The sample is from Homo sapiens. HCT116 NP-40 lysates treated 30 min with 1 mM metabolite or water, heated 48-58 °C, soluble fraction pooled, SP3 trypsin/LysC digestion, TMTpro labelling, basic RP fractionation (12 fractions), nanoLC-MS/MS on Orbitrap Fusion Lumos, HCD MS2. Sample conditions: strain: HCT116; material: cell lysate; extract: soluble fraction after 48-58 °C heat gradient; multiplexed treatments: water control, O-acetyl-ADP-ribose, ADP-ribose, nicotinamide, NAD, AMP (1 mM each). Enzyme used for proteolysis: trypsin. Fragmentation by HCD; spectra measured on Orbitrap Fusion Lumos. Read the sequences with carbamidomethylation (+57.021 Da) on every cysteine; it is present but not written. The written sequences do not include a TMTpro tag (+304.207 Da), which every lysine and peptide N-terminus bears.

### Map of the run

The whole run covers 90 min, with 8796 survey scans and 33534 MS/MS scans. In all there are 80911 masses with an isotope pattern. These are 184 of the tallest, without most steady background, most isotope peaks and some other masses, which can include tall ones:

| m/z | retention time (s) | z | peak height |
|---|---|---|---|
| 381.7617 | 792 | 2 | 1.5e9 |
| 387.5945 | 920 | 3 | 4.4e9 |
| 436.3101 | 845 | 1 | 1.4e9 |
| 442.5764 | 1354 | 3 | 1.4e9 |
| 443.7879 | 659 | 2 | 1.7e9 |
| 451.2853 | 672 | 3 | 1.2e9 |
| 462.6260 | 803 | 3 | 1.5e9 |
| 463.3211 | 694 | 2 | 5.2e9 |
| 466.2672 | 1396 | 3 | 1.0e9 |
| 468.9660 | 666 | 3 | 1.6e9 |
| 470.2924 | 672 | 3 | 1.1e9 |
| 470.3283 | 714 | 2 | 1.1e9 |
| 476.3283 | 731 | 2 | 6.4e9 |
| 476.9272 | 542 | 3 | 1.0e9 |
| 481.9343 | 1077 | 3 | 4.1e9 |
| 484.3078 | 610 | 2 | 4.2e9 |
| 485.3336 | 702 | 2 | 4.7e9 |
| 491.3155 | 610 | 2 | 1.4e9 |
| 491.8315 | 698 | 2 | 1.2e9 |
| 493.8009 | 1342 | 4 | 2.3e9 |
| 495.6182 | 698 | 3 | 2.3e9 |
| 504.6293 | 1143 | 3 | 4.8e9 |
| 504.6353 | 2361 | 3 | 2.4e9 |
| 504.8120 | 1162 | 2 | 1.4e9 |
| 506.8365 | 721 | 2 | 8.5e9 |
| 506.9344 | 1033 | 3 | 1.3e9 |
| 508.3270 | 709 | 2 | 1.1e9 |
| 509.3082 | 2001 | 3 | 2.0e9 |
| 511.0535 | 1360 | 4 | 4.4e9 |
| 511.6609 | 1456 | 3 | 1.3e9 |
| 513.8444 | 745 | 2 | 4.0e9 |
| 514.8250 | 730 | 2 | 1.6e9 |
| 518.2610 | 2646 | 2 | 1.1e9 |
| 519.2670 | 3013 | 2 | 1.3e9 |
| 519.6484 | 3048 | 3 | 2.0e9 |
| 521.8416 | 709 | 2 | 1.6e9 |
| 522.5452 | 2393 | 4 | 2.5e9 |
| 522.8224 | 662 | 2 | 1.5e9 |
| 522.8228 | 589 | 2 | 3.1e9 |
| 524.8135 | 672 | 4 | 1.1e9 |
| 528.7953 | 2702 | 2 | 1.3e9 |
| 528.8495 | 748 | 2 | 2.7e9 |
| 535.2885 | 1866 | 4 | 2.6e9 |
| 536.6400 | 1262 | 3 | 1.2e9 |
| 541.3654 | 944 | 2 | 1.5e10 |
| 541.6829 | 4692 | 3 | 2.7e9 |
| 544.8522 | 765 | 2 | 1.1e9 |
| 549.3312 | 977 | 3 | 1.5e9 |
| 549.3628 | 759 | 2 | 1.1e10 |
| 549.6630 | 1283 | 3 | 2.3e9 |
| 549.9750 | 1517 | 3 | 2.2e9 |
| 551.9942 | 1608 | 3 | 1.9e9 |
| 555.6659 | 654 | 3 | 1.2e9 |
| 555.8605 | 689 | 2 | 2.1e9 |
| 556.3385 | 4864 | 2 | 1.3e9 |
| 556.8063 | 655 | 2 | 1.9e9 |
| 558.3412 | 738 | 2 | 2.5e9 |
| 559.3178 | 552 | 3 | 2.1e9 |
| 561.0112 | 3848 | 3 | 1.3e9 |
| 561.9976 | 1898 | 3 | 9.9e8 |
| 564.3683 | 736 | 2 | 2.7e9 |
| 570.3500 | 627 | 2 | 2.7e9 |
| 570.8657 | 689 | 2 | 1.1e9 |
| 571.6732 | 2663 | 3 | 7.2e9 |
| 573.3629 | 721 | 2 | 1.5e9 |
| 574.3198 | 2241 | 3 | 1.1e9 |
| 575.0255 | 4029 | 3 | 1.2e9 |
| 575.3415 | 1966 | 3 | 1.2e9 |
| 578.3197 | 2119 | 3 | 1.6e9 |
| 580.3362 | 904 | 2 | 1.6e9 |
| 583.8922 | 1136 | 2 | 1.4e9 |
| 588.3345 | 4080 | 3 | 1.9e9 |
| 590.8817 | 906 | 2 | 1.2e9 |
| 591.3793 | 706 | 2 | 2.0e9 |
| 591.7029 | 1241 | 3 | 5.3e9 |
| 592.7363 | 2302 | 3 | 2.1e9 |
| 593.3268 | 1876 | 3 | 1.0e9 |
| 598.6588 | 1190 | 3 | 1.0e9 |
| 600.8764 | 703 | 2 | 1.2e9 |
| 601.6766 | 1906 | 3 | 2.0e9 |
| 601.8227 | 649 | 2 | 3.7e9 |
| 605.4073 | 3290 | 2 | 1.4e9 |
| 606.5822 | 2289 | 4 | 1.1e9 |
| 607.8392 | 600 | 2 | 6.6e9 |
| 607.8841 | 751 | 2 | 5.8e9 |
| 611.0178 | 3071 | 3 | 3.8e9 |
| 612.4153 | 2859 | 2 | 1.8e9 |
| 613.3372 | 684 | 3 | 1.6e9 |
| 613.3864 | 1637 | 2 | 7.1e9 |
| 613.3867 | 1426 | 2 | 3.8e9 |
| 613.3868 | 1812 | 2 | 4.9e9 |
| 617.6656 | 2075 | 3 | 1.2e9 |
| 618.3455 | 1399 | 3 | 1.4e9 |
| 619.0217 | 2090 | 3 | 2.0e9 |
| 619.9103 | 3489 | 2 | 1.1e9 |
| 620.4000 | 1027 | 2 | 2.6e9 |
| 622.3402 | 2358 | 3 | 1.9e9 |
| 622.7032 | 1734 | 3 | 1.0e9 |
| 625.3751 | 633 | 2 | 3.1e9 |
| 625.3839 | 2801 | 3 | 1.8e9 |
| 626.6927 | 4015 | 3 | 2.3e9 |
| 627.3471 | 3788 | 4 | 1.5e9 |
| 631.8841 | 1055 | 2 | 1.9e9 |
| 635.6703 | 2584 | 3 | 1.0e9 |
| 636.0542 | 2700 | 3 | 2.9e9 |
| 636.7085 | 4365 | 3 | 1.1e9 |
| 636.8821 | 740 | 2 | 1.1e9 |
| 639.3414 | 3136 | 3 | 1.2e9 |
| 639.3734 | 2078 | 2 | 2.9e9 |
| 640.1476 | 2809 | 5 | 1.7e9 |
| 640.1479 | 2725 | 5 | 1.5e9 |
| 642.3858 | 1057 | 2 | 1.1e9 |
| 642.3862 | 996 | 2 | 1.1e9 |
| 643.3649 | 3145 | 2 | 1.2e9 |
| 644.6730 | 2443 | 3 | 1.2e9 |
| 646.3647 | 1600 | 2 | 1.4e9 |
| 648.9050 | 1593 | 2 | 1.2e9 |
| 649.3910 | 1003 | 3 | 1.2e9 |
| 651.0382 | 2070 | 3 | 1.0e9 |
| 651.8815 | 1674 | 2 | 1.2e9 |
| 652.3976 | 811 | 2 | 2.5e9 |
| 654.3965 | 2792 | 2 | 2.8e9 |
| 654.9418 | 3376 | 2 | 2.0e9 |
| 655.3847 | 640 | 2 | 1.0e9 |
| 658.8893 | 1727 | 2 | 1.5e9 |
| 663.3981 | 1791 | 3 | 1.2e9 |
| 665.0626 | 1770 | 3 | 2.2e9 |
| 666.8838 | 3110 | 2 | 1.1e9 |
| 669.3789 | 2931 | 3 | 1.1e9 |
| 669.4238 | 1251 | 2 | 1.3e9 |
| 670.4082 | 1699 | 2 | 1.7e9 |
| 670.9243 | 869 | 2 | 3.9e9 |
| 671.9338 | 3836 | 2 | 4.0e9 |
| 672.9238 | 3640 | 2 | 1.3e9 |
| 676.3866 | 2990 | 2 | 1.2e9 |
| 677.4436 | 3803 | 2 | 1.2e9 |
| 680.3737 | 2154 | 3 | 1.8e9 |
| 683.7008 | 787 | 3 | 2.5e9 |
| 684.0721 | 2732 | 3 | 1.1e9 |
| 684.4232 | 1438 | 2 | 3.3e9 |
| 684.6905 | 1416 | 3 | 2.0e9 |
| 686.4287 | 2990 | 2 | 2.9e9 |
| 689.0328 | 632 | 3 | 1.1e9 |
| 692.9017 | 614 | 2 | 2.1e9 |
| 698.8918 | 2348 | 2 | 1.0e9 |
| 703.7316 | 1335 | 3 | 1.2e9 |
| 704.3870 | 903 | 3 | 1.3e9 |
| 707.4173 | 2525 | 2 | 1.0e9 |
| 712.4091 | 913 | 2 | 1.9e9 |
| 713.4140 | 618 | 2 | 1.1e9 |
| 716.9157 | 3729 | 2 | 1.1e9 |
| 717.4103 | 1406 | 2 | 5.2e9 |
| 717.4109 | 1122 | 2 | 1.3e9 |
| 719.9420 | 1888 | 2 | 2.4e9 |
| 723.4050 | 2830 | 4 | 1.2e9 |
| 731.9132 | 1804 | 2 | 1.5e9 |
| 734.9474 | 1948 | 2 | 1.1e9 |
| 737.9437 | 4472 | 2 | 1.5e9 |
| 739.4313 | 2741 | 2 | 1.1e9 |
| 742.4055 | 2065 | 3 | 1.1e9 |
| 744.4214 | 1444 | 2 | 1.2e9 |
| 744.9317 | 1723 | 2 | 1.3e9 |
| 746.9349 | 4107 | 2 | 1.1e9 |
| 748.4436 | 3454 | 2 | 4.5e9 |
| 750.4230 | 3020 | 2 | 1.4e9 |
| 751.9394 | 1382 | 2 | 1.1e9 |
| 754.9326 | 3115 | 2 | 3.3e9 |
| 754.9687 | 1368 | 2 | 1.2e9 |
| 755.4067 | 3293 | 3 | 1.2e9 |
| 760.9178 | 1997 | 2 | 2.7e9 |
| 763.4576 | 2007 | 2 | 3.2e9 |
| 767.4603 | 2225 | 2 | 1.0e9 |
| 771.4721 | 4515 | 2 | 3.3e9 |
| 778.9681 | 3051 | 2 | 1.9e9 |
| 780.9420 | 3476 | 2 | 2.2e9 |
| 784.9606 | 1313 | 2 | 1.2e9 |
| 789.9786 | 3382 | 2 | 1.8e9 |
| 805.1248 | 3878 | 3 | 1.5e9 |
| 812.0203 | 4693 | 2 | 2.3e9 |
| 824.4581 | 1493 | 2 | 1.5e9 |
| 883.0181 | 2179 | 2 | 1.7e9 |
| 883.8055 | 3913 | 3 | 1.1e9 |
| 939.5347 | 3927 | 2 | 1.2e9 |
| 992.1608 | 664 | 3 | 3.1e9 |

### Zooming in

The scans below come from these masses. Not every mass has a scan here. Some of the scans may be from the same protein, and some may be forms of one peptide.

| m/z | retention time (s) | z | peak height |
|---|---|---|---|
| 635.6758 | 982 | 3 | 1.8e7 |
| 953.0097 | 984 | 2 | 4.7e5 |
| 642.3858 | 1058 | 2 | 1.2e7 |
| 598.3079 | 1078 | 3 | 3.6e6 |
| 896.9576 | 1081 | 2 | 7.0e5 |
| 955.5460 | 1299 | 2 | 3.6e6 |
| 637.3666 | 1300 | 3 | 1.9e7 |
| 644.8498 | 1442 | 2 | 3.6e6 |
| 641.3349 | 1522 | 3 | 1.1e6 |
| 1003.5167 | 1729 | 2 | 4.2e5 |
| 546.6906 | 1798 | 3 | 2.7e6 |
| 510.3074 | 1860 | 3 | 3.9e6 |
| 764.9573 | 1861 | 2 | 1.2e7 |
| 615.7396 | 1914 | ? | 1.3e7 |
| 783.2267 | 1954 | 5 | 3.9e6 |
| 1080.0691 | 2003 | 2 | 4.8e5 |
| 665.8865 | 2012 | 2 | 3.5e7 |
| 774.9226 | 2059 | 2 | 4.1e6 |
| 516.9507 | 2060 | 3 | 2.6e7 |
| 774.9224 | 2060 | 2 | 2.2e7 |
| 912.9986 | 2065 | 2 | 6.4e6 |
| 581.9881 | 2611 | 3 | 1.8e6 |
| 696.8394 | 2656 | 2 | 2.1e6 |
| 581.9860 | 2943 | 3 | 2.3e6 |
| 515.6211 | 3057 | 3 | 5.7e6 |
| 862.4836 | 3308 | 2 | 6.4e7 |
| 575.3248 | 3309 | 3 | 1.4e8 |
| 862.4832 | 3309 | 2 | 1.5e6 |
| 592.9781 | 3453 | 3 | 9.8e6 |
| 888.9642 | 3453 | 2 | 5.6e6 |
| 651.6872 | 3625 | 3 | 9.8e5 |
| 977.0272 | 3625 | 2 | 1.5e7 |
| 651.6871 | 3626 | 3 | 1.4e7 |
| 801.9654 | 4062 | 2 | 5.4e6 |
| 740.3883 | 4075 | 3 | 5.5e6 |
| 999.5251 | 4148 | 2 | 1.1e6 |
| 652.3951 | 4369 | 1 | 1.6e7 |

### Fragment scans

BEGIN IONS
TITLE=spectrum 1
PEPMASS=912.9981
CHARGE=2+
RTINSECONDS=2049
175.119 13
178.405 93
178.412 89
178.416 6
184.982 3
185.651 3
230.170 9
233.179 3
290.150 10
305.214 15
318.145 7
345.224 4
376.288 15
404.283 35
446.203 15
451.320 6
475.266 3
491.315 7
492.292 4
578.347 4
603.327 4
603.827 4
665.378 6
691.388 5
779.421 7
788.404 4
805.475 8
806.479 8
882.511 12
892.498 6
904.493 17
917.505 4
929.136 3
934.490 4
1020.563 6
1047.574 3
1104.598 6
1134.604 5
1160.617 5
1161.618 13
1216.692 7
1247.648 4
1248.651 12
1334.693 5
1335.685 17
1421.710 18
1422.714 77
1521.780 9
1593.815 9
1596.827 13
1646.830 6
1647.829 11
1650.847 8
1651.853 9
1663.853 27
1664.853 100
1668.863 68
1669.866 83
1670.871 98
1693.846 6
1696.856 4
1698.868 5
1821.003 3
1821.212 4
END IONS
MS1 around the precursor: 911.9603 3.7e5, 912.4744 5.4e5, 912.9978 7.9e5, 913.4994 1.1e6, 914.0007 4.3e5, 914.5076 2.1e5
What each peak is:
| m/z | ion |
|---|---|
| 175.12 | y1 |
| 345.22 | y3 |
| 492.29 | y4 |
| 691.39 | y6 |
| 1160.62 | y11 |
| 1247.65 | y12 |
| 1421.71 | y14 |
| 404.28 | b1 |
| 491.32 | b2 |
| 578.35 | b3 |
| 665.38 | b4 |
| 779.42 | b6 |
| 892.50 | b7 |
| 1020.56 | b8 |
| 1134.60 | b9 |
| 475.27 | y4-NH3 |
| 603.33 | y5-NH3 |
| 788.40 | y7-NH3 |
| 376.29 | a1 |
| 305.21 | cleaved tag |
Assignment: VSSSGGLQNAQFGIR (0.99)

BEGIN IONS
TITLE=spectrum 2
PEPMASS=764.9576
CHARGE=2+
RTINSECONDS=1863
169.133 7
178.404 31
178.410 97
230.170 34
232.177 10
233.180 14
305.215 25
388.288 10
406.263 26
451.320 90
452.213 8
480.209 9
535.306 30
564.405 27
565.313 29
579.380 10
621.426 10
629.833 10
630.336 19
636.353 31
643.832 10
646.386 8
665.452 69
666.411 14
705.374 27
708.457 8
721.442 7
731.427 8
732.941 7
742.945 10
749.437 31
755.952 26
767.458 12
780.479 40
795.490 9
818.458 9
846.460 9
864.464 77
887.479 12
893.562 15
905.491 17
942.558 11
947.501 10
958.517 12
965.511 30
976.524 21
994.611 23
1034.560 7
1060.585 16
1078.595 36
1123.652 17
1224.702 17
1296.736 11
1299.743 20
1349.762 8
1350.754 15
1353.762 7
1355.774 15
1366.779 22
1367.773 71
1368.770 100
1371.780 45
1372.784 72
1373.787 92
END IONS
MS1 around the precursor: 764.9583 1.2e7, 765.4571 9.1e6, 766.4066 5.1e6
What each peak is:
| m/z | ion |
|---|---|
| 451.32 | y1 |
| 564.41 | y2 |
| 665.45 | y3 |
| 780.48 | y4 |
| 893.56 | y5 |
| 994.61 | y6 |
| 1123.65 | y7 |
| 406.26 | b1 |
| 535.31 | b2 |
| 636.35 | b3 |
| 749.44 | b4 |
| 864.46 | b5 |
| 965.51 | b6 |
| 1078.60 | b7 |
| 731.43 | b4-H2O |
| 846.46 | b5-H2O |
| 947.50 | b6-H2O |
| 1060.59 | b7-H2O |
| 721.44 | a4 |
| 755.95 | precursor-H2O 2+ |
| 305.22 | cleaved tag |
Assignment: TETIDTLK (0.99)

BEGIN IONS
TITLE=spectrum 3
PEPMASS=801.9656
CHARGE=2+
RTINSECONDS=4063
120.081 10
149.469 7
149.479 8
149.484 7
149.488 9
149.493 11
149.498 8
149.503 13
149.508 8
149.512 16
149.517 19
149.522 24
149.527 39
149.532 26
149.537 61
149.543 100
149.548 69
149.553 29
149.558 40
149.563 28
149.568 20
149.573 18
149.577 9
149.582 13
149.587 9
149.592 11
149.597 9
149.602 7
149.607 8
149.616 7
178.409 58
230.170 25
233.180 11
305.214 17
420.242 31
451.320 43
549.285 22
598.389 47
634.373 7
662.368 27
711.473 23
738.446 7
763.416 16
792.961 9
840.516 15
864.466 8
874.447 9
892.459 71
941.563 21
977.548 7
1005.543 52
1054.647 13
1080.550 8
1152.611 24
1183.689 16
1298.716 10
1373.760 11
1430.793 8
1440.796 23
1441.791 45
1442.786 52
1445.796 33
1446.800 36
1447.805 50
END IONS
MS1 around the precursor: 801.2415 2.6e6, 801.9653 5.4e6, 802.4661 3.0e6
What each peak is:
| m/z | ion |
|---|---|
| 451.32 | y1 |
| 598.39 | y2 |
| 711.47 | y3 |
| 840.52 | y4 |
| 941.56 | y5 |
| 1054.65 | y6 |
| 1183.69 | y7 |
| 420.24 | b1 |
| 549.29 | b2 |
| 662.37 | b3 |
| 763.42 | b4 |
| 892.46 | b5 |
| 1005.54 | b6 |
| 1152.61 | b7 |
| 874.45 | b5-H2O |
| 634.37 | a3 |
| 864.47 | a5 |
| 977.55 | a6 |
| 792.96 | precursor-H2O 2+ |
| 120.08 | F immonium |
| 305.21 | cleaved tag |
Assignment: DELTEIFK (0.99)

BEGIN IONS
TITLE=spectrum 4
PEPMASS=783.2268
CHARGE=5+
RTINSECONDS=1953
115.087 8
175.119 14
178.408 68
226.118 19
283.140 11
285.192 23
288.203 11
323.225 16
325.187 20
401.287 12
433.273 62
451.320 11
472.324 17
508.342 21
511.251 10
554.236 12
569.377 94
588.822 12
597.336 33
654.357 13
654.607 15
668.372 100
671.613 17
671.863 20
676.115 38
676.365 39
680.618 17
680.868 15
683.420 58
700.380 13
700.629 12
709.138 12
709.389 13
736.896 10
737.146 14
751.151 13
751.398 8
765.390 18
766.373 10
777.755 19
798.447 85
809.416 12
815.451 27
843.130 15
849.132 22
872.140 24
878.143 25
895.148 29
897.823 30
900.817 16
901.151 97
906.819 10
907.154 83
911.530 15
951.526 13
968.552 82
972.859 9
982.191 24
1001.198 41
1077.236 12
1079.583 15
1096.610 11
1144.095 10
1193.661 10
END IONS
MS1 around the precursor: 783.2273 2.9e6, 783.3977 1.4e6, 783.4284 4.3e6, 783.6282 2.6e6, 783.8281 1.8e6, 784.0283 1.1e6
What each peak is: no assignments
Assignment: unassigned

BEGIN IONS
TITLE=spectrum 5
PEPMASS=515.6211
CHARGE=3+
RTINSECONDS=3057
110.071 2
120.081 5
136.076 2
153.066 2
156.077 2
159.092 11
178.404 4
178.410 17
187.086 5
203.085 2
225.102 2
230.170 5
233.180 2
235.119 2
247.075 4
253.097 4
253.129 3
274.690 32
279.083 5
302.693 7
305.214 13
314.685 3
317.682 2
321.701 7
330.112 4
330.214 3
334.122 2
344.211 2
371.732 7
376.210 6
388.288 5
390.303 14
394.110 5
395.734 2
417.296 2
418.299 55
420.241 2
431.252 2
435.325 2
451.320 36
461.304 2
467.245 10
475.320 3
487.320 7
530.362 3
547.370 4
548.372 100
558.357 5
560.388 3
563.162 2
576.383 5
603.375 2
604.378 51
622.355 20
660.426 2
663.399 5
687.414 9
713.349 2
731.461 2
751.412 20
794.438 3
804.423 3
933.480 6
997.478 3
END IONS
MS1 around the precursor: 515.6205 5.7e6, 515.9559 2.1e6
What each peak is:
| m/z | ion |
|---|---|
| 451.32 | y1 |
| 548.37 | y2 |
| 274.69 | y2 2+ |
| 663.40 | y3 |
| 794.44 | y4 |
| 418.30 | b1 |
| 604.38 | b2 |
| 751.41 | b3 |
| 997.48 | b5 |
| 530.36 | y2-H2O |
| 687.41 | b3-CH4SO |
| 933.48 | b5-CH4SO |
| 390.30 | a1 |
| 576.38 | a2 |
| 247.08 | int. MD |
| 279.08 | int. M[+15.9949]M |
| 334.12 | int. WM[+15.9949] |
| 394.11 | int. M[+15.9949]MD |
| 159.09 | W immonium |
| 305.21 | cleaved tag |
Assignment: IWM[+15.9949]MDPK (0.99)

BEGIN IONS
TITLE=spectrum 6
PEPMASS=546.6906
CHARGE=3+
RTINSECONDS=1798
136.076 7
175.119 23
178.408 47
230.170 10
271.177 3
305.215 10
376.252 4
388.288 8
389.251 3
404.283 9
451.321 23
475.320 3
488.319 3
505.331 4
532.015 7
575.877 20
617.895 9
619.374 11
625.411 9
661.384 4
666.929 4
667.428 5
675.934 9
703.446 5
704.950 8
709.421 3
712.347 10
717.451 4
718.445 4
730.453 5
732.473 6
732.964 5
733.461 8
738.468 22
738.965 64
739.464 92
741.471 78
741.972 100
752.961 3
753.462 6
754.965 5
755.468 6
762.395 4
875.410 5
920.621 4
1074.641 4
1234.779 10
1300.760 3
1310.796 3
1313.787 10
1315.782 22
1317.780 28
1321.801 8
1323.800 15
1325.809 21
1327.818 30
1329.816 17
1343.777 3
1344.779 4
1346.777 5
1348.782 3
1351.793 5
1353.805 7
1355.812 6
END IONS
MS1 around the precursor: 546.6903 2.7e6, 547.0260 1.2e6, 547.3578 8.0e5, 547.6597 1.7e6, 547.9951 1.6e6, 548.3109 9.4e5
What each peak is:
| m/z | ion |
|---|---|
| 175.12 | y1 |
| 389.25 | y3 |
| 488.32 | y4 |
| 920.62 | y5 |
| 1234.78 | y8 |
| 617.90 | y8 2+ |
| 404.28 | b1 |
| 505.33 | b2 |
| 619.37 | b3 |
| 718.45 | b4 |
| 575.88 | b5 2+ |
| 625.41 | b6 2+ |
| 675.93 | b7 2+ |
| 732.47 | b8 2+ |
| 271.18 | y2-NH3 |
| 666.93 | b7-H2O 2+ |
| 667.43 | b7-NH3 2+ |
| 305.22 | cleaved tag |
Assignment: VTNVKVTLR (0.99)

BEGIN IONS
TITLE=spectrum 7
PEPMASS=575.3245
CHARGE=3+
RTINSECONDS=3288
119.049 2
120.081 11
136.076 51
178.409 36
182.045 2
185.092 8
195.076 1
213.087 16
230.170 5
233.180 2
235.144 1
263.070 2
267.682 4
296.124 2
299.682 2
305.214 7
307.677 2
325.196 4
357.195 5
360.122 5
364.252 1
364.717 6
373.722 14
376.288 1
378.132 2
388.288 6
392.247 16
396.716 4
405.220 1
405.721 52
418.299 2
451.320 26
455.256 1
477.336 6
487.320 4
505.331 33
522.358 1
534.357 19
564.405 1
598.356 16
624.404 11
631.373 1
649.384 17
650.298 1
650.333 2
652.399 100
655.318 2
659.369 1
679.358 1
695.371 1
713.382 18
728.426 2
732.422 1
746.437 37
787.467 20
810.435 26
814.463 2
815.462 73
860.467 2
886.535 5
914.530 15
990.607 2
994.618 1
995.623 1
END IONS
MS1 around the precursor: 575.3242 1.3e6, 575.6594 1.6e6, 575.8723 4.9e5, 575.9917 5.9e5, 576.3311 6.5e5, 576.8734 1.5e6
What each peak is:
| m/z | ion |
|---|---|
| 451.32 | y1 |
| 598.36 | y2 |
| 299.68 | y2 2+ |
| 713.38 | y3 |
| 357.20 | y3 2+ |
| 810.44 | y4 |
| 405.72 | y4 2+ |
| 455.26 | y5 2+ |
| 392.25 | b1 |
| 505.33 | b2 |
| 652.40 | b3 |
| 815.46 | b4 |
| 914.53 | b5 |
| 534.36 | y2-CH4SO |
| 267.68 | y2-CH4SO 2+ |
| 649.38 | y3-CH4SO |
| 695.37 | y3-H2O |
| 325.20 | y3-CH4SO 2+ |
| 746.44 | y4-CH4SO |
| 373.72 | y4-CH4SO 2+ |
| 396.72 | y4-H2O 2+ |
| 487.32 | b2-H2O |
| 364.25 | a1 |
| 477.34 | a2 |
| 624.40 | a3 |
| 787.47 | a4 |
| 886.54 | a5 |
| 185.09 | int. PD-CO |
| 213.09 | int. PD |
| 263.07 | int. DM[+15.9949] |
| 360.12 | int. PDM[+15.9949] |
| 120.08 | F immonium |
| 136.08 | Y immonium |
| 305.21 | cleaved tag |
Assignment: SIFYVPDM[+15.9949]K (0.99)

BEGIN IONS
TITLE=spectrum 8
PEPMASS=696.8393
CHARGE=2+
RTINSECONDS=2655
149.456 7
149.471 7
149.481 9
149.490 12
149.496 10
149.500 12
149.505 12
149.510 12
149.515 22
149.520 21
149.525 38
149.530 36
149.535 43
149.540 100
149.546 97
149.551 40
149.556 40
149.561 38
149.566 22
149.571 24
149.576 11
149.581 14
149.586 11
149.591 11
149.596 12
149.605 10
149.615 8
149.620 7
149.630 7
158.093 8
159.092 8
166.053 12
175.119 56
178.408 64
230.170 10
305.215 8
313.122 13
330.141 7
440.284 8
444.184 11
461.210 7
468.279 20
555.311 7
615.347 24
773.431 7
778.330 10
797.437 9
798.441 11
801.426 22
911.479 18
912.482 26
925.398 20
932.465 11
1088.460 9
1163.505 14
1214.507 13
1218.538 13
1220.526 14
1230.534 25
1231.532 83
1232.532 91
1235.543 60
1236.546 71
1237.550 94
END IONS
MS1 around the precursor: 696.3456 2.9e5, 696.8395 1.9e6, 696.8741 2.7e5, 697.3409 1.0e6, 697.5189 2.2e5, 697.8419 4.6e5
What each peak is:
| m/z | ion |
|---|---|
| 175.12 | y1 |
| 461.21 | y4 |
| 778.33 | y6 |
| 925.40 | y7 |
| 468.28 | b1 |
| 615.35 | b2 |
| 801.43 | b3 |
| 932.47 | b4 |
| 158.09 | y1-NH3 |
| 330.14 | y3-NH3 |
| 444.18 | y4-NH3 |
| 440.28 | a1 |
| 773.43 | a3 |
| 159.09 | W immonium |
| 305.22 | cleaved tag |
Assignment: YFWMNGDR (0.75)

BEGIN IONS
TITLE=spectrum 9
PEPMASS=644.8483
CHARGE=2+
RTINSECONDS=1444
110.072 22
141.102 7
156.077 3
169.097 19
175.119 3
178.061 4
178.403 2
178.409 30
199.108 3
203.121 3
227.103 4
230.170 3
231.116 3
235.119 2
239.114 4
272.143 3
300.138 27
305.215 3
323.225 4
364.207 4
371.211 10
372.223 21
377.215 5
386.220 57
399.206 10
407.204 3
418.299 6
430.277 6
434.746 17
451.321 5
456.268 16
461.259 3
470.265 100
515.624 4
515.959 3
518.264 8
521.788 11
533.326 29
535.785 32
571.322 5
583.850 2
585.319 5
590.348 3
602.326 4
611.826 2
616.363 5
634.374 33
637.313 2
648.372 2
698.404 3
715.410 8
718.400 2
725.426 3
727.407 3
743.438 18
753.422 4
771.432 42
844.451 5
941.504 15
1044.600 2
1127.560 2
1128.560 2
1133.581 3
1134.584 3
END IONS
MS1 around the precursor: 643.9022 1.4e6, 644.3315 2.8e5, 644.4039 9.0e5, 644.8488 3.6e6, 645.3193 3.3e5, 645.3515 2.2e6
What each peak is:
| m/z | ion |
|---|---|
| 518.26 | y5 |
| 418.30 | b1 |
| 533.33 | b2 |
| 634.37 | b3 |
| 771.43 | b4 |
| 386.22 | b4 2+ |
| 434.75 | b5 2+ |
| 470.27 | b6 2+ |
| 535.79 | b7 2+ |
| 585.32 | b8 2+ |
| 637.31 | y6-H2O |
| 616.36 | b3-H2O |
| 753.42 | b4-H2O |
| 377.22 | b4-H2O 2+ |
| 461.26 | b6-H2O 2+ |
| 743.44 | a4 |
| 141.10 | int. PA-CO |
| 169.10 | int. PA |
| 203.12 | int. MV-CO |
| 231.12 | int. MV |
| 235.12 | int. HP |
| 239.11 | int. TH |
| 300.14 | int. PAM |
| 399.21 | int. PAMV |
| 407.20 | int. THPA |
| 110.07 | H immonium |
| 305.22 | cleaved tag |
Assignment: LDTHPAMVT (0.99)

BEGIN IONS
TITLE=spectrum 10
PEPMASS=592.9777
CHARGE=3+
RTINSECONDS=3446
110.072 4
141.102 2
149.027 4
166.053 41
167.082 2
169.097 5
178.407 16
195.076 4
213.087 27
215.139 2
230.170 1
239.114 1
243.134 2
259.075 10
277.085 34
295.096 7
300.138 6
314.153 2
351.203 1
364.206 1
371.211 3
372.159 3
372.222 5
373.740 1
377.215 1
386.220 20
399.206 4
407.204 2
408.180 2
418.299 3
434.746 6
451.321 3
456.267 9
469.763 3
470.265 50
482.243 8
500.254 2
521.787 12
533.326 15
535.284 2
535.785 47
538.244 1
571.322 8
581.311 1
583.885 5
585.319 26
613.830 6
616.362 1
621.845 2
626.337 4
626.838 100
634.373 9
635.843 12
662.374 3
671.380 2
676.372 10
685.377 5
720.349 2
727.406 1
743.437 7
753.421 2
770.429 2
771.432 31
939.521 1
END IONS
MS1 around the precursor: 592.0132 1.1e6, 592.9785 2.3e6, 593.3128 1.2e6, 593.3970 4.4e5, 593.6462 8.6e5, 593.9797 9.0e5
Compared with scan 9, the neutral mass is about 488.23 Da heavier. Recurring here: scan 9's b2, b3, b4, b4 2+, b5 2+, b6 2+, b7 2+ and b8 2+.
What each peak is:
| m/z | ion |
|---|---|
| 166.05 | y1 |
| 295.10 | y2 |
| 408.18 | y3 |
| 418.30 | b1 |
| 533.33 | b2 |
| 634.37 | b3 |
| 771.43 | b4 |
| 386.22 | b4 2+ |
| 434.75 | b5 2+ |
| 939.52 | b6 |
| 470.27 | b6 2+ |
| 535.79 | b7 2+ |
| 585.32 | b8 2+ |
| 635.84 | b9 2+ |
| 685.38 | b10 2+ |
| 277.09 | y2-H2O |
| 616.36 | b3-H2O |
| 753.42 | b4-H2O |
| 377.22 | b4-H2O 2+ |
| 626.84 | b9-H2O 2+ |
| 676.37 | b10-H2O 2+ |
| 743.44 | a4 |
| 141.10 | int. PA-CO |
| 169.10 | int. PA |
| 215.14 | int. LE-CO |
| 239.11 | int. TH |
| 243.13 | int. LE |
| 300.14 | int. PAM |
| 399.21 | int. PAMV |
| 407.20 | int. THPA |
| 500.25 | int. PAMVT |
| 110.07 | H immonium |
Assignment: LDTHPAMVTVLEM[+15.9949] (0.99)

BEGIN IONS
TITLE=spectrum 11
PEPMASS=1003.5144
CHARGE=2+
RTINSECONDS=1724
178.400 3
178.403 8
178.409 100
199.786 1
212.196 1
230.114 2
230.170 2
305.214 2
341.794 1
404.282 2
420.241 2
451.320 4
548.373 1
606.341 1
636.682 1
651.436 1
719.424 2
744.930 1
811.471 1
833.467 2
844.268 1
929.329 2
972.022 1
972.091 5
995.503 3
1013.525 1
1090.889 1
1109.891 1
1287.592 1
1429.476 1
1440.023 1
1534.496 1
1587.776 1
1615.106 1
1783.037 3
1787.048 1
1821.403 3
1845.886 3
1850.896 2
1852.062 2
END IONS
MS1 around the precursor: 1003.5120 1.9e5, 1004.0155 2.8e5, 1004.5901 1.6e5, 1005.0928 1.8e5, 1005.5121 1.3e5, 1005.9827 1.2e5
What each peak is:
| m/z | ion |
|---|---|
| 451.32 | y1 |
| 651.44 | y3 |
| 811.47 | y4 |
| 1013.53 | y6 |
| 1287.59 | y8 |
| 420.24 | b1 |
| 606.34 | b3 |
| 719.42 | b4 |
| 833.47 | b5 |
| 305.21 | cleaved tag |
Assignment: DSVLNCSDCSIK (0.90)

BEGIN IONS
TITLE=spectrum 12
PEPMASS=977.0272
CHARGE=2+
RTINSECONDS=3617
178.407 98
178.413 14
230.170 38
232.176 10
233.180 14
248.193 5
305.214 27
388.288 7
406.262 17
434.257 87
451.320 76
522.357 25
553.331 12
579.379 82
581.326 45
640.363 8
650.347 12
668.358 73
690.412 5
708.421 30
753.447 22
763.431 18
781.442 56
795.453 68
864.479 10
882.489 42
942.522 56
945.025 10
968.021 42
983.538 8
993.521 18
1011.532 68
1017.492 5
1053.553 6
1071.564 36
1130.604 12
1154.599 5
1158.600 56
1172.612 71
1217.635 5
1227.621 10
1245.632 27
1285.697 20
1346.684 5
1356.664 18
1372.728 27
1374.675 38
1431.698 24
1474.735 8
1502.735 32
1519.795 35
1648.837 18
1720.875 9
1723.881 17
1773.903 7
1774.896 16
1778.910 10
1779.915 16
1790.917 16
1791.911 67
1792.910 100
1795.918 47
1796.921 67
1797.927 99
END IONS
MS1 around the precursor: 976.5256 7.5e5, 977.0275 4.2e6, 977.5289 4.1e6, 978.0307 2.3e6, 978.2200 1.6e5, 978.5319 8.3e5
What each peak is:
| m/z | ion |
|---|---|
| 451.32 | y1 |
| 522.36 | y2 |
| 579.38 | y3 |
| 708.42 | y4 |
| 795.45 | y5 |
| 942.52 | y6 |
| 1071.56 | y7 |
| 1172.61 | y8 |
| 1285.70 | y9 |
| 1372.73 | y10 |
| 1519.80 | y11 |
| 434.26 | b1 |
| 581.33 | b2 |
| 668.36 | b3 |
| 781.44 | b4 |
| 882.49 | b5 |
| 1011.53 | b6 |
| 1158.60 | b7 |
| 1245.63 | b8 |
| 1374.68 | b9 |
| 1431.70 | b10 |
| 1502.74 | b11 |
| 690.41 | y4-H2O |
| 1053.55 | y7-H2O |
| 1154.60 | y8-H2O |
| 650.35 | b3-H2O |
| 763.43 | b4-H2O |
| 864.48 | b5-H2O |
| 993.52 | b6-H2O |
| 1227.62 | b8-H2O |
| 1356.66 | b9-H2O |
| 406.26 | a1 |
| 553.33 | a2 |
| 640.36 | a3 |
| 753.45 | a4 |
| 983.54 | a6 |
| 1130.60 | a7 |
| 1217.64 | a8 |
| 1346.68 | a9 |
| 1474.74 | a11 |
| 968.02 | precursor-H2O 2+ |
| 305.21 | cleaved tag |
Assignment: EFSITEFSEGAK (0.99)

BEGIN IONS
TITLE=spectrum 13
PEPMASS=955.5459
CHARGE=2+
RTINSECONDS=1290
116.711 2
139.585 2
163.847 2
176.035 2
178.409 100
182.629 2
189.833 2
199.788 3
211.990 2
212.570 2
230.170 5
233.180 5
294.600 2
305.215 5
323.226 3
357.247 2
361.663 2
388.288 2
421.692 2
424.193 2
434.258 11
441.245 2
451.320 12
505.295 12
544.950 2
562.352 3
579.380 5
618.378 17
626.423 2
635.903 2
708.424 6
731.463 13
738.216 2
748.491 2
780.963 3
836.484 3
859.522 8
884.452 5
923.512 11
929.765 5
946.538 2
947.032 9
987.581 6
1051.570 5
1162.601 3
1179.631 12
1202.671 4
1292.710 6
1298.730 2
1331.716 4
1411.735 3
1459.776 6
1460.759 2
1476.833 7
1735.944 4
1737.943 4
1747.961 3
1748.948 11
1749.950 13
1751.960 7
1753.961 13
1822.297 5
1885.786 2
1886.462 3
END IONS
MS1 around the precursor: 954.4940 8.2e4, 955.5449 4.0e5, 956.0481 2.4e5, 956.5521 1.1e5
What each peak is:
| m/z | ion |
|---|---|
| 451.32 | y1 |
| 579.38 | y2 |
| 708.42 | y3 |
| 836.48 | y4 |
| 923.51 | y5 |
| 1051.57 | y6 |
| 1179.63 | y7 |
| 1292.71 | y8 |
| 1476.83 | y10 |
| 434.26 | b1 |
| 505.30 | b2 |
| 618.38 | b3 |
| 731.46 | b4 |
| 859.52 | b5 |
| 987.58 | b6 |
| 1202.67 | b8 |
| 1331.72 | b9 |
| 1459.78 | b10 |
| 562.35 | y2-NH3 |
| 1162.60 | y7-NH3 |
| 946.54 | precursor-H2O 2+ |
| 947.03 | precursor-NH3 2+ |
| 305.22 | cleaved tag |
Assignment: EALIQQSQEQK (0.99)

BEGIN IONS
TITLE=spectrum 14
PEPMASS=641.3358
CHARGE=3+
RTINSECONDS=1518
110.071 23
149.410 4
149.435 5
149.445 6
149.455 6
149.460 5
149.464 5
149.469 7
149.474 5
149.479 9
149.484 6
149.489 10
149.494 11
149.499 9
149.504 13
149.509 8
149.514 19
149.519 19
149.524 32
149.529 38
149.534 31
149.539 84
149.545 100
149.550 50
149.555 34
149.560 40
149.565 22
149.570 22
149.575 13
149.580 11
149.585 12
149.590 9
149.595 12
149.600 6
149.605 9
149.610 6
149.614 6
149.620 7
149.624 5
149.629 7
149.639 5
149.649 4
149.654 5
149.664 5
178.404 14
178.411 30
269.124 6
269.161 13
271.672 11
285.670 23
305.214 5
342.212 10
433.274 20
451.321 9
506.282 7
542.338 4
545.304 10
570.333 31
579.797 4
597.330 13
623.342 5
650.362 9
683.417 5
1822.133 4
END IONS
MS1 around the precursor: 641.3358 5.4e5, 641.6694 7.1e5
What each peak is:
| m/z | ion |
|---|---|
| 269.16 | y2 |
| 650.36 | y6 |
| 433.27 | b1 |
| 570.33 | b2 |
| 285.67 | b2 2+ |
| 683.42 | b3 |
| 342.21 | b3 2+ |
| 506.28 | b6 2+ |
| 579.80 | b7 2+ |
| 542.34 | a2 |
| 110.07 | H immonium |
| 305.21 | cleaved tag |
Assignment: QHIVNDM[+15.9949]NPGNLHL (0.99)

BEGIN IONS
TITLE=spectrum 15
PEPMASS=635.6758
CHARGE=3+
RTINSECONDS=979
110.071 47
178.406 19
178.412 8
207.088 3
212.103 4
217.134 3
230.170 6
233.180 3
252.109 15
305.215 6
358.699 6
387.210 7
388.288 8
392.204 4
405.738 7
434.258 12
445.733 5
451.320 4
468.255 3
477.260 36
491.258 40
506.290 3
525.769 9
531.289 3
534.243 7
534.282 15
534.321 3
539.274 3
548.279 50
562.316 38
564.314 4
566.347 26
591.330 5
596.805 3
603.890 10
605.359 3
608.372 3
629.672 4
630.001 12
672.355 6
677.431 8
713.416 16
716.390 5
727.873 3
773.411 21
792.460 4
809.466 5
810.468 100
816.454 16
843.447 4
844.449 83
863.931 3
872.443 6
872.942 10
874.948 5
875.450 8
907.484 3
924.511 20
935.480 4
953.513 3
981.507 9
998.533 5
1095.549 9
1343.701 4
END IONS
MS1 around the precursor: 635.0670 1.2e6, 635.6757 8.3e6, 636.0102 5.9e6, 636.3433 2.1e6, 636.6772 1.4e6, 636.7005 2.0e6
What each peak is:
| m/z | ion |
|---|---|
| 566.35 | y2 |
| 713.42 | y3 |
| 810.47 | y4 |
| 405.74 | y4 2+ |
| 924.51 | y5 |
| 531.29 | y6 2+ |
| 1343.70 | y10 |
| 672.36 | y10 2+ |
| 434.26 | b1 |
| 562.32 | b2 |
| 716.39 | b4 |
| 773.41 | b5 |
| 844.45 | b6 |
| 981.51 | b7 |
| 491.26 | b7 2+ |
| 1095.55 | b8 |
| 548.28 | b8 2+ |
| 596.81 | b9 2+ |
| 792.46 | y4-H2O |
| 907.48 | y5-NH3 |
| 727.87 | y11-NH3 2+ |
| 539.27 | b8-H2O 2+ |
| 534.32 | a2 |
| 816.45 | a6 |
| 953.51 | a7 |
| 629.67 | precursor-H2O 3+ |
| 630.00 | precursor-NH3 3+ |
| 212.10 | int. NP |
| 252.11 | int. HN |
| 534.24 | int. PGGAHN |
| 677.43 | int. PFK |
| 110.07 | H immonium |
| 305.22 | cleaved tag |
Assignment: EQPGGAHNPFKD (0.99)

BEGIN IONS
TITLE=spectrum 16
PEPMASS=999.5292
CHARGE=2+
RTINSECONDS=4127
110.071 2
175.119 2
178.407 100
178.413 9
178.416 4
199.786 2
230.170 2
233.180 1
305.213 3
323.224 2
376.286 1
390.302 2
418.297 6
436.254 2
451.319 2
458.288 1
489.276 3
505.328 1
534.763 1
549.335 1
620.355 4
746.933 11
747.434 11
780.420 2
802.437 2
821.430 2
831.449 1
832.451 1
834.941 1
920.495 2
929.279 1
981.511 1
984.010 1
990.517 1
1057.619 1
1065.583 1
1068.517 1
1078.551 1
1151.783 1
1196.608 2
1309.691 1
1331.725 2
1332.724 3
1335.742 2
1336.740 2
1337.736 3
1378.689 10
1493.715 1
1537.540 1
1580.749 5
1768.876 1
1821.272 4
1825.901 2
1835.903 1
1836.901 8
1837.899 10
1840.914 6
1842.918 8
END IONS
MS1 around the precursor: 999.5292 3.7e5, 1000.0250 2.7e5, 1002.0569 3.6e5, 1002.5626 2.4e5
What each peak is:
| m/z | ion |
|---|---|
| 175.12 | y1 |
| 489.28 | y5 |
| 802.44 | y8 |
| 1078.55 | y10 |
| 1378.69 | y14 |
| 1493.72 | y15 |
| 1580.75 | y16 |
| 418.30 | b1 |
| 505.33 | b2 |
| 620.36 | b3 |
| 821.43 | b6 |
| 920.50 | b7 |
| 1196.61 | b9 |
| 1309.69 | b10 |
| 390.30 | a1 |
| 990.52 | precursor-H2O 2+ |
| 305.21 | cleaved tag |
Assignment: LSDGSGVFEIAEASGVR (0.99)

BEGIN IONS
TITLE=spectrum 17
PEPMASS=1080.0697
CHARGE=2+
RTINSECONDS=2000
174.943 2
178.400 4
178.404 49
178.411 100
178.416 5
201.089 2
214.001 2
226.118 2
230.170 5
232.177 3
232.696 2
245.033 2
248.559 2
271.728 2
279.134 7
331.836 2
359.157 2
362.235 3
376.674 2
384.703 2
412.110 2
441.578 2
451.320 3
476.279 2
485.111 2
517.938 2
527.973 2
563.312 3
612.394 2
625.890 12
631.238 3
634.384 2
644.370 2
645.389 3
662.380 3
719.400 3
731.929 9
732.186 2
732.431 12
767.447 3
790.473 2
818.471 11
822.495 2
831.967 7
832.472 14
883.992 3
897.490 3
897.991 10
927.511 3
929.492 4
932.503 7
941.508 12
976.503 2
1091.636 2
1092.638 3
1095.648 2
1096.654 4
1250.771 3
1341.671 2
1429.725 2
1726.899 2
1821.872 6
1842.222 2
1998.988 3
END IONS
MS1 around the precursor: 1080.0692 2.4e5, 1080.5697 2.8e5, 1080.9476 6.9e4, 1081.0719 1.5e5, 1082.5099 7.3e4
What each peak is:
| m/z | ion |
|---|---|
| 279.13 | y2 |
| 1341.67 | y9 |
| 362.24 | b1 |
| 476.28 | b2 |
| 563.31 | b3 |
| 662.38 | b4 |
| 719.40 | b5 |
| 818.47 | b6 |
| 1250.77 | b7 |
| 625.89 | b7 2+ |
| 731.93 | b9 2+ |
| 767.45 | b10 2+ |
| 831.97 | b11 2+ |
| 897.49 | b12 2+ |
| 644.37 | b4-H2O |
| 634.38 | a4 |
| 790.47 | a6 |
| 631.24 | int. PDAEMS |
| 645.39 | int. KPD |
| 732.43 | b9 2+ M+1 |
| 832.47 | b11 2+ M+1 |
Assignment: GNSVGVKPDAEMSPY (0.99)

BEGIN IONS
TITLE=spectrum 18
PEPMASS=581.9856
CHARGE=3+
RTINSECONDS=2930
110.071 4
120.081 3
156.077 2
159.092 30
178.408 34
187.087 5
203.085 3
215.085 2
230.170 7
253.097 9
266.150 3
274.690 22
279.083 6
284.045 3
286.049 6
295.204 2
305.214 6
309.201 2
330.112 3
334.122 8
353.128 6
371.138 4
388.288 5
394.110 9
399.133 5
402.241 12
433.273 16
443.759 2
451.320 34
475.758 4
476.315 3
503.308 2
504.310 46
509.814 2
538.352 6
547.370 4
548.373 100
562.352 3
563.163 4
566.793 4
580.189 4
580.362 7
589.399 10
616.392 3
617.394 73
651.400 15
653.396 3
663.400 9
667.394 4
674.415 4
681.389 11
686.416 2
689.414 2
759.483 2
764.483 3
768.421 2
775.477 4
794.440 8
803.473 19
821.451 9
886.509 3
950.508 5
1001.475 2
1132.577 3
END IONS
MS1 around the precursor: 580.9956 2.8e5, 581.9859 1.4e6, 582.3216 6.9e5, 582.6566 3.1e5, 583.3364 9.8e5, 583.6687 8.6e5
Relative to scan 5, the neutral mass is about 199.09 Da heavier. Recurring here: scan 5's y1, y2, y2 2+, y3 and y4. Shifted by that mass: that scan's b1 to 617.39 (b3 here), b2 to 803.47 (b4 here), b3 to 950.51 (b5 here).
What each peak is:
| m/z | ion |
|---|---|
| 451.32 | y1 |
| 548.37 | y2 |
| 274.69 | y2 2+ |
| 663.40 | y3 |
| 794.44 | y4 |
| 433.27 | b1 |
| 504.31 | b2 |
| 617.39 | b3 |
| 803.47 | b4 |
| 950.51 | b5 |
| 886.51 | b5-CH4SO |
| 1132.58 | b7-CH4SO |
| 476.32 | a2 |
| 589.40 | a3 |
| 775.48 | a4 |
| 279.08 | int. M[+15.9949]M |
| 334.12 | int. WM[+15.9949] |
| 394.11 | int. M[+15.9949]MD |
| 580.19 | int. WM[+15.9949]MD |
| 159.09 | W immonium |
| 305.21 | cleaved tag |
Assignment: QAIWM[+15.9949]MDPK (0.99)

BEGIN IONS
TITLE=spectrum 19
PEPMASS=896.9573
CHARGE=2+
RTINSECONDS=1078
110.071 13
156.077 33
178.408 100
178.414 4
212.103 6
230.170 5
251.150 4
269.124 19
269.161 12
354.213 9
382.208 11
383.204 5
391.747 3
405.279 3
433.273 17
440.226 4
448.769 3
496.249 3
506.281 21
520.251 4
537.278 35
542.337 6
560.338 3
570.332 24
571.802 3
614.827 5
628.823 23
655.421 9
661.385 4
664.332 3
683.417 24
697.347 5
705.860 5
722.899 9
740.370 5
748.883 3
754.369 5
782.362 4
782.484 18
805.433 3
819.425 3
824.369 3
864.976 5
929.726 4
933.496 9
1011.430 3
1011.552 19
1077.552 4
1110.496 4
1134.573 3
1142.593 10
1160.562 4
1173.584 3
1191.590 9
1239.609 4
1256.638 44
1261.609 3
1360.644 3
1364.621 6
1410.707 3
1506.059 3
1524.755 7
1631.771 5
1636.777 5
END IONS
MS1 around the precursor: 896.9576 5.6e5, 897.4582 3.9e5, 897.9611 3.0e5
Compared with scan 14, the neutral mass is about 129.09 Da lighter. Recurring here: scan 14's b1, b2, b3 and b6 2+.
What each peak is:
| m/z | ion |
|---|---|
| 156.08 | y1 |
| 269.16 | y2 |
| 383.20 | y3 |
| 440.23 | y4 |
| 537.28 | y5 |
| 782.36 | y7 |
| 1011.43 | y9 |
| 1110.50 | y10 |
| 1360.64 | y12 |
| 433.27 | b1 |
| 570.33 | b2 |
| 683.42 | b3 |
| 782.48 | b4 |
| 1011.55 | b6 |
| 506.28 | b6 2+ |
| 1142.59 | b7 |
| 571.80 | b7 2+ |
| 1256.64 | b8 |
| 628.82 | b8 2+ |
| 1410.71 | b10 |
| 705.86 | b10 2+ |
| 1524.76 | b11 |
| 819.43 | b12 2+ |
| 251.15 | y2-H2O |
| 520.25 | y5-NH3 |
| 1239.61 | b8-NH3 |
| 697.35 | b10-NH3 2+ |
| 754.37 | b11-NH3 2+ |
| 405.28 | a1 |
| 542.34 | a2 |
| 655.42 | a3 |
| 212.10 | int. NP |
| 269.12 | int. NPG |
| 382.21 | int. PGNL |
| 110.07 | H immonium |
Assignment: QHIVNDMNPGNLH (0.99)

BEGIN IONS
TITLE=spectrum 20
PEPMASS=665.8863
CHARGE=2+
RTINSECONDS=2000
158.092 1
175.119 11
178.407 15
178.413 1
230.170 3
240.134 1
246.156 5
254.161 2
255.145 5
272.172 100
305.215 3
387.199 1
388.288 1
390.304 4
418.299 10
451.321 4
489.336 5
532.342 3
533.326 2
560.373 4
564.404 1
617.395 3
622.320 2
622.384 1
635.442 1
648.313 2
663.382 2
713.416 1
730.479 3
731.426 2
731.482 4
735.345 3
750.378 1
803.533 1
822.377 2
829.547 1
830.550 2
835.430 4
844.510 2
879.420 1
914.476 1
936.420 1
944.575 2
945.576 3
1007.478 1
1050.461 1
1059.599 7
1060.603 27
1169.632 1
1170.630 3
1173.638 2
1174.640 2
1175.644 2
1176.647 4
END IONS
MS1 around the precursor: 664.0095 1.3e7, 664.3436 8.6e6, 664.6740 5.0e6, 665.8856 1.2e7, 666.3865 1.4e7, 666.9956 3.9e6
What each peak is:
| m/z | ion |
|---|---|
| 175.12 | y1 |
| 272.17 | y2 |
| 387.20 | y3 |
| 418.30 | b1 |
| 489.34 | b2 |
| 560.37 | b3 |
| 617.40 | b4 |
| 730.48 | b5 |
| 829.55 | b6 |
| 944.58 | b7 |
| 1059.60 | b8 |
| 158.09 | y1-NH3 |
| 254.16 | y2-H2O |
| 255.15 | y2-NH3 |
| 390.30 | a1 |
| 305.22 | cleaved tag |
Assignment: IAAGLVDDPR (0.99)

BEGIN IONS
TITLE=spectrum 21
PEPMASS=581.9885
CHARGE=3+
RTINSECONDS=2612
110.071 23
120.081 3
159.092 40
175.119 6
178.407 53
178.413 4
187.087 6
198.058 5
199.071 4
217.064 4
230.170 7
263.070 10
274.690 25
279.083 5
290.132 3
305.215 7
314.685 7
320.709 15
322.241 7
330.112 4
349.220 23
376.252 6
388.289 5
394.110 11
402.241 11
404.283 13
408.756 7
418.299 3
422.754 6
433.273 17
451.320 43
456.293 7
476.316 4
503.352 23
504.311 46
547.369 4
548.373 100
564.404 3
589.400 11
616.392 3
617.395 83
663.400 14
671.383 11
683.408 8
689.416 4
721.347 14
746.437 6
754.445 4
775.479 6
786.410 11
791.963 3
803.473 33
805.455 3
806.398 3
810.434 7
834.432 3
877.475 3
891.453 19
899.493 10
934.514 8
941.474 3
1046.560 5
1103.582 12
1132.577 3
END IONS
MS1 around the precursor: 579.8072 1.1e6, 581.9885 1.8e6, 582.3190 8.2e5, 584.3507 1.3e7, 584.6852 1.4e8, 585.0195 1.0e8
The same precursor as scan 18, but 5 min earlier. A modification may sit on another residue here, which would move the fragments between the two sites. Recurring here: scan 18's b1, b2, b3, b4, y1, y2, y2 2+ and y3.
What each peak is:
| m/z | ion |
|---|---|
| 451.32 | y1 |
| 548.37 | y2 |
| 274.69 | y2 2+ |
| 663.40 | y3 |
| 810.43 | y4 |
| 941.47 | y5 |
| 433.27 | b1 |
| 504.31 | b2 |
| 617.40 | b3 |
| 803.47 | b4 |
| 934.51 | b5 |
| 746.44 | y4-CH4SO |
| 877.48 | y5-CH4SO |
| 1132.58 | b7-CH4SO |
| 476.32 | a2 |
| 589.40 | a3 |
| 775.48 | a4 |
| 263.07 | int. M[+15.9949]D |
| 279.08 | int. MM[+15.9949] |
| 394.11 | int. MM[+15.9949]D |
| 159.09 | W immonium |
| 305.22 | cleaved tag |
Assignment: QAIWMM[+15.9949]DPK (0.99)

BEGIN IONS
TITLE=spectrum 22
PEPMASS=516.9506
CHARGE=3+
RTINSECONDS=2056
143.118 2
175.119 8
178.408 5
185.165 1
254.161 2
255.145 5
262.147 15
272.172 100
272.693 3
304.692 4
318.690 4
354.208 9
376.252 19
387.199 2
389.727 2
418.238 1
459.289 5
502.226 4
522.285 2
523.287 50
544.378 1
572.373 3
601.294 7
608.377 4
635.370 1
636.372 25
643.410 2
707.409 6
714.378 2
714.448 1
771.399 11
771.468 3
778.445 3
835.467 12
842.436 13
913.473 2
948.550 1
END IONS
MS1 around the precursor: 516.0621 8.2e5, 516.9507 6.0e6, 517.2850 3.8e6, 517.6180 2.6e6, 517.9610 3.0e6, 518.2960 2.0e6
Relative to scan 20, this peptide measures about 218.07 Da heavier. The peaks in common include that scan's y1, y2 and y3. Moved by the same mass: that scan's b1 to 636.37 (b3 here), b2 to 707.41 (b4 here), b3 to 778.45 (b5 here), b4 to 835.47 (b6 here), b5 to 948.55 (b7 here).
What each peak is:
| m/z | ion |
|---|---|
| 175.12 | y1 |
| 272.17 | y2 |
| 387.20 | y3 |
| 502.23 | y4 |
| 601.29 | y5 |
| 714.38 | y6 |
| 771.40 | y7 |
| 842.44 | y8 |
| 913.47 | y9 |
| 376.25 | b1 |
| 523.29 | b2 |
| 636.37 | b3 |
| 707.41 | b4 |
| 778.45 | b5 |
| 835.47 | b6 |
| 948.55 | b7 |
| 254.16 | y2-H2O |
| 255.15 | y2-NH3 |
| 459.29 | b2-CH4SO |
| 572.37 | b3-CH4SO |
| 643.41 | b4-CH4SO |
| 714.45 | b5-CH4SO |
| 771.47 | b6-CH4SO |
| 608.38 | a3 |
Assignment: AM[+15.9949]IAAGLVDDPR (0.99)

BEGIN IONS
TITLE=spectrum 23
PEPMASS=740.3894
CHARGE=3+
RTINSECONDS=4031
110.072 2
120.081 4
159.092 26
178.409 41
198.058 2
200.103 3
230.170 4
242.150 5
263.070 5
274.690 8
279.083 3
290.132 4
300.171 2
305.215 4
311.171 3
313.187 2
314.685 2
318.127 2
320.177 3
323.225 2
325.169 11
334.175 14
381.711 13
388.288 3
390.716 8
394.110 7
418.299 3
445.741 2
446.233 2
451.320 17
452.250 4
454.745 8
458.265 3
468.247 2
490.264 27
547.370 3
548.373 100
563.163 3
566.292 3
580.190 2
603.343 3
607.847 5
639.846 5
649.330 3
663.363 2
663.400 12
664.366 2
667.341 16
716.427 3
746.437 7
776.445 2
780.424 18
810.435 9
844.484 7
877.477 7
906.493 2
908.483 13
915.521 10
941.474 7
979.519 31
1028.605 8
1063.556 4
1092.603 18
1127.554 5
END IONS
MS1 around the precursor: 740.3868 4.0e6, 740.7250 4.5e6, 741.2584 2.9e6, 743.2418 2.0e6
Compared with scan 21, the neutral mass is about 475.20 Da heavier. Recurring here: that scan's y1, y2, y2 2+, y3, y4 and y5. Moved by the same mass: scan 21's b1 to 908.48 (b5 here), b2 to 979.52 (b6 here), b3 to 1092.60 (b7 here).
What each peak is:
| m/z | ion |
|---|---|
| 451.32 | y1 |
| 548.37 | y2 |
| 274.69 | y2 2+ |
| 663.40 | y3 |
| 810.44 | y4 |
| 941.47 | y5 |
| 1127.55 | y6 |
| 452.25 | b1 |
| 566.29 | b2 |
| 667.34 | b3 |
| 780.42 | b4 |
| 908.48 | b5 |
| 979.52 | b6 |
| 1092.60 | b7 |
| 746.44 | y4-CH4SO |
| 877.48 | y5-CH4SO |
| 1063.56 | y6-CH4SO |
| 603.34 | b3-CH4SO |
| 649.33 | b3-H2O |
| 716.43 | b4-CH4SO |
| 844.48 | b5-CH4SO |
| 915.52 | b6-CH4SO |
| 1028.61 | b7-CH4SO |
| 200.10 | int. QA |
| 242.15 | int. LQ |
| 263.07 | int. M[+15.9949]D |
| 279.08 | int. MM[+15.9949] |
| 290.13 | int. WM-CO |
| 300.17 | int. IW |
| 313.19 | int. LQA |
| 318.13 | int. WM |
| 394.11 | int. MM[+15.9949]D |
| 580.19 | int. WMM[+15.9949]D |
| 159.09 | W immonium |
| 305.22 | cleaved tag |
Assignment: M[+15.9949]NTLQAIWMM[+15.9949]DPK (0.98)

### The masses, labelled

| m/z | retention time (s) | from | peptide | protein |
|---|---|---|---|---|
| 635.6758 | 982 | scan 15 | EQPGGAHNPFKD | NAGPA |
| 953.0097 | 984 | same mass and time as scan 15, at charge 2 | EQPGGAHNPFKD | NAGPA |
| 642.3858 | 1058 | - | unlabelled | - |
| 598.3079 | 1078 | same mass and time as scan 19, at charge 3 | QHIVNDMNPGNLH | NDRG1 |
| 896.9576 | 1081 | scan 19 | QHIVNDMNPGNLH | NDRG1 |
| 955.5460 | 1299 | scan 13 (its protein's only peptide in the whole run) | EALIQQSQEQK | CCDC91 (rests on one peptide) |
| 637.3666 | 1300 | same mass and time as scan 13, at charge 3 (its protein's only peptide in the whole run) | EALIQQSQEQK | CCDC91 (rests on one peptide) |
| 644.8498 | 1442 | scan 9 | LDTHPAMVT | TRAP1 |
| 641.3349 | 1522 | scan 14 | QHIVNDM[+15.9949]NPGNLHL | NDRG1 |
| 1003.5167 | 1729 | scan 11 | DSVLNCSDCSIK | TDRD7 |
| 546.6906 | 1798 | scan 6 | VTNVKVTLR | TRAP1 |
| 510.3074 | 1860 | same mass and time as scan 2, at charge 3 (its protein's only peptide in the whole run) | TETIDTLK | KIF15 (rests on one peptide) |
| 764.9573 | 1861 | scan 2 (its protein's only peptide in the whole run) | TETIDTLK | KIF15 (rests on one peptide) |
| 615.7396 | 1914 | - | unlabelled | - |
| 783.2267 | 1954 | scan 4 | unlabelled | - |
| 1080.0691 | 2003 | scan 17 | GNSVGVKPDAEMSPY | TDRD7 |
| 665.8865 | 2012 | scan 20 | IAAGLVDDPR | TRAP1 |
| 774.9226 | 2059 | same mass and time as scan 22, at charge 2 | AM[+15.9949]IAAGLVDDPR | TRAP1 |
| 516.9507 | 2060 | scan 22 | AM[+15.9949]IAAGLVDDPR | TRAP1 |
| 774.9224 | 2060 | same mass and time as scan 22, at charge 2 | AM[+15.9949]IAAGLVDDPR | TRAP1 |
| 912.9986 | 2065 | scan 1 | VSSSGGLQNAQFGIR | NAGPA |
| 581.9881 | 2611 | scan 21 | QAIWMM[+15.9949]DPK | TRAP1 |
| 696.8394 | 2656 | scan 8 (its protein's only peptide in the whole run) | YFWMNGDR (uncertain) | CLU, if the peptide is right (rests on one peptide) |
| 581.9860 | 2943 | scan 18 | QAIWM[+15.9949]MDPK | TRAP1 |
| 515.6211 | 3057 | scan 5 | IWM[+15.9949]MDPK | TRAP1 |
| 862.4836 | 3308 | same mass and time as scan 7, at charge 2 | SIFYVPDM[+15.9949]K | TRAP1 |
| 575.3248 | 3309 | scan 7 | SIFYVPDM[+15.9949]K | TRAP1 |
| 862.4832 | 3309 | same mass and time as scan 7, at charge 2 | SIFYVPDM[+15.9949]K | TRAP1 |
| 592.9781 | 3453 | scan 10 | LDTHPAMVTVLEM[+15.9949] | TRAP1 |
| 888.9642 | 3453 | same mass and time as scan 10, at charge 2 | LDTHPAMVTVLEM[+15.9949] | TRAP1 |
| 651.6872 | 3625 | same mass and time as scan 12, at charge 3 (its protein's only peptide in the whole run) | EFSITEFSEGAK | MAIP1 (rests on one peptide) |
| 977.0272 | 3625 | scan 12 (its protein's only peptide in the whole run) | EFSITEFSEGAK | MAIP1 (rests on one peptide) |
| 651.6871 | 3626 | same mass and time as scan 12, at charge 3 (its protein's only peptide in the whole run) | EFSITEFSEGAK | MAIP1 (rests on one peptide) |
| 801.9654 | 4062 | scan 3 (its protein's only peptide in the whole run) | DELTEIFK | UBAC1 (rests on one peptide) |
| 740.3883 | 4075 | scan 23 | M[+15.9949]NTLQAIWMM[+15.9949]DPK | TRAP1 |
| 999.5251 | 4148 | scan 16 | LSDGSGVFEIAEASGVR | TRAP1 |
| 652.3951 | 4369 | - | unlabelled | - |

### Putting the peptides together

- Scans 1 and 15: 2 peptides of N-acetylglucosamine-1-phosphodiester alpha-N-acetylglucosaminidase (NAGPA, Q9UK23). These scans cover residues 159-173 and 504-515 of its 515 residues.
- Scans 5, 6, 7, 9, 10, 16, 18, 20, 21, 22 and 23: 10 peptides of Heat shock protein 75 kDa, mitochondrial (TRAP1, Q12931). These scans cover residues 232-248, 292-304, 341-349, 594-615 and 676-687 of its 704 residues.
- Scans 11 and 17: 2 peptides of Tudor domain-containing protein 7 (TDRD7, Q8NHU6). These scans cover residues 147-161 and 793-804 of its 1098 residues.
- Scans 14 and 19: 2 peptides of Protein NDRG1 (NDRG1, Q92597). These scans cover residues 213-226 of its 394 residues.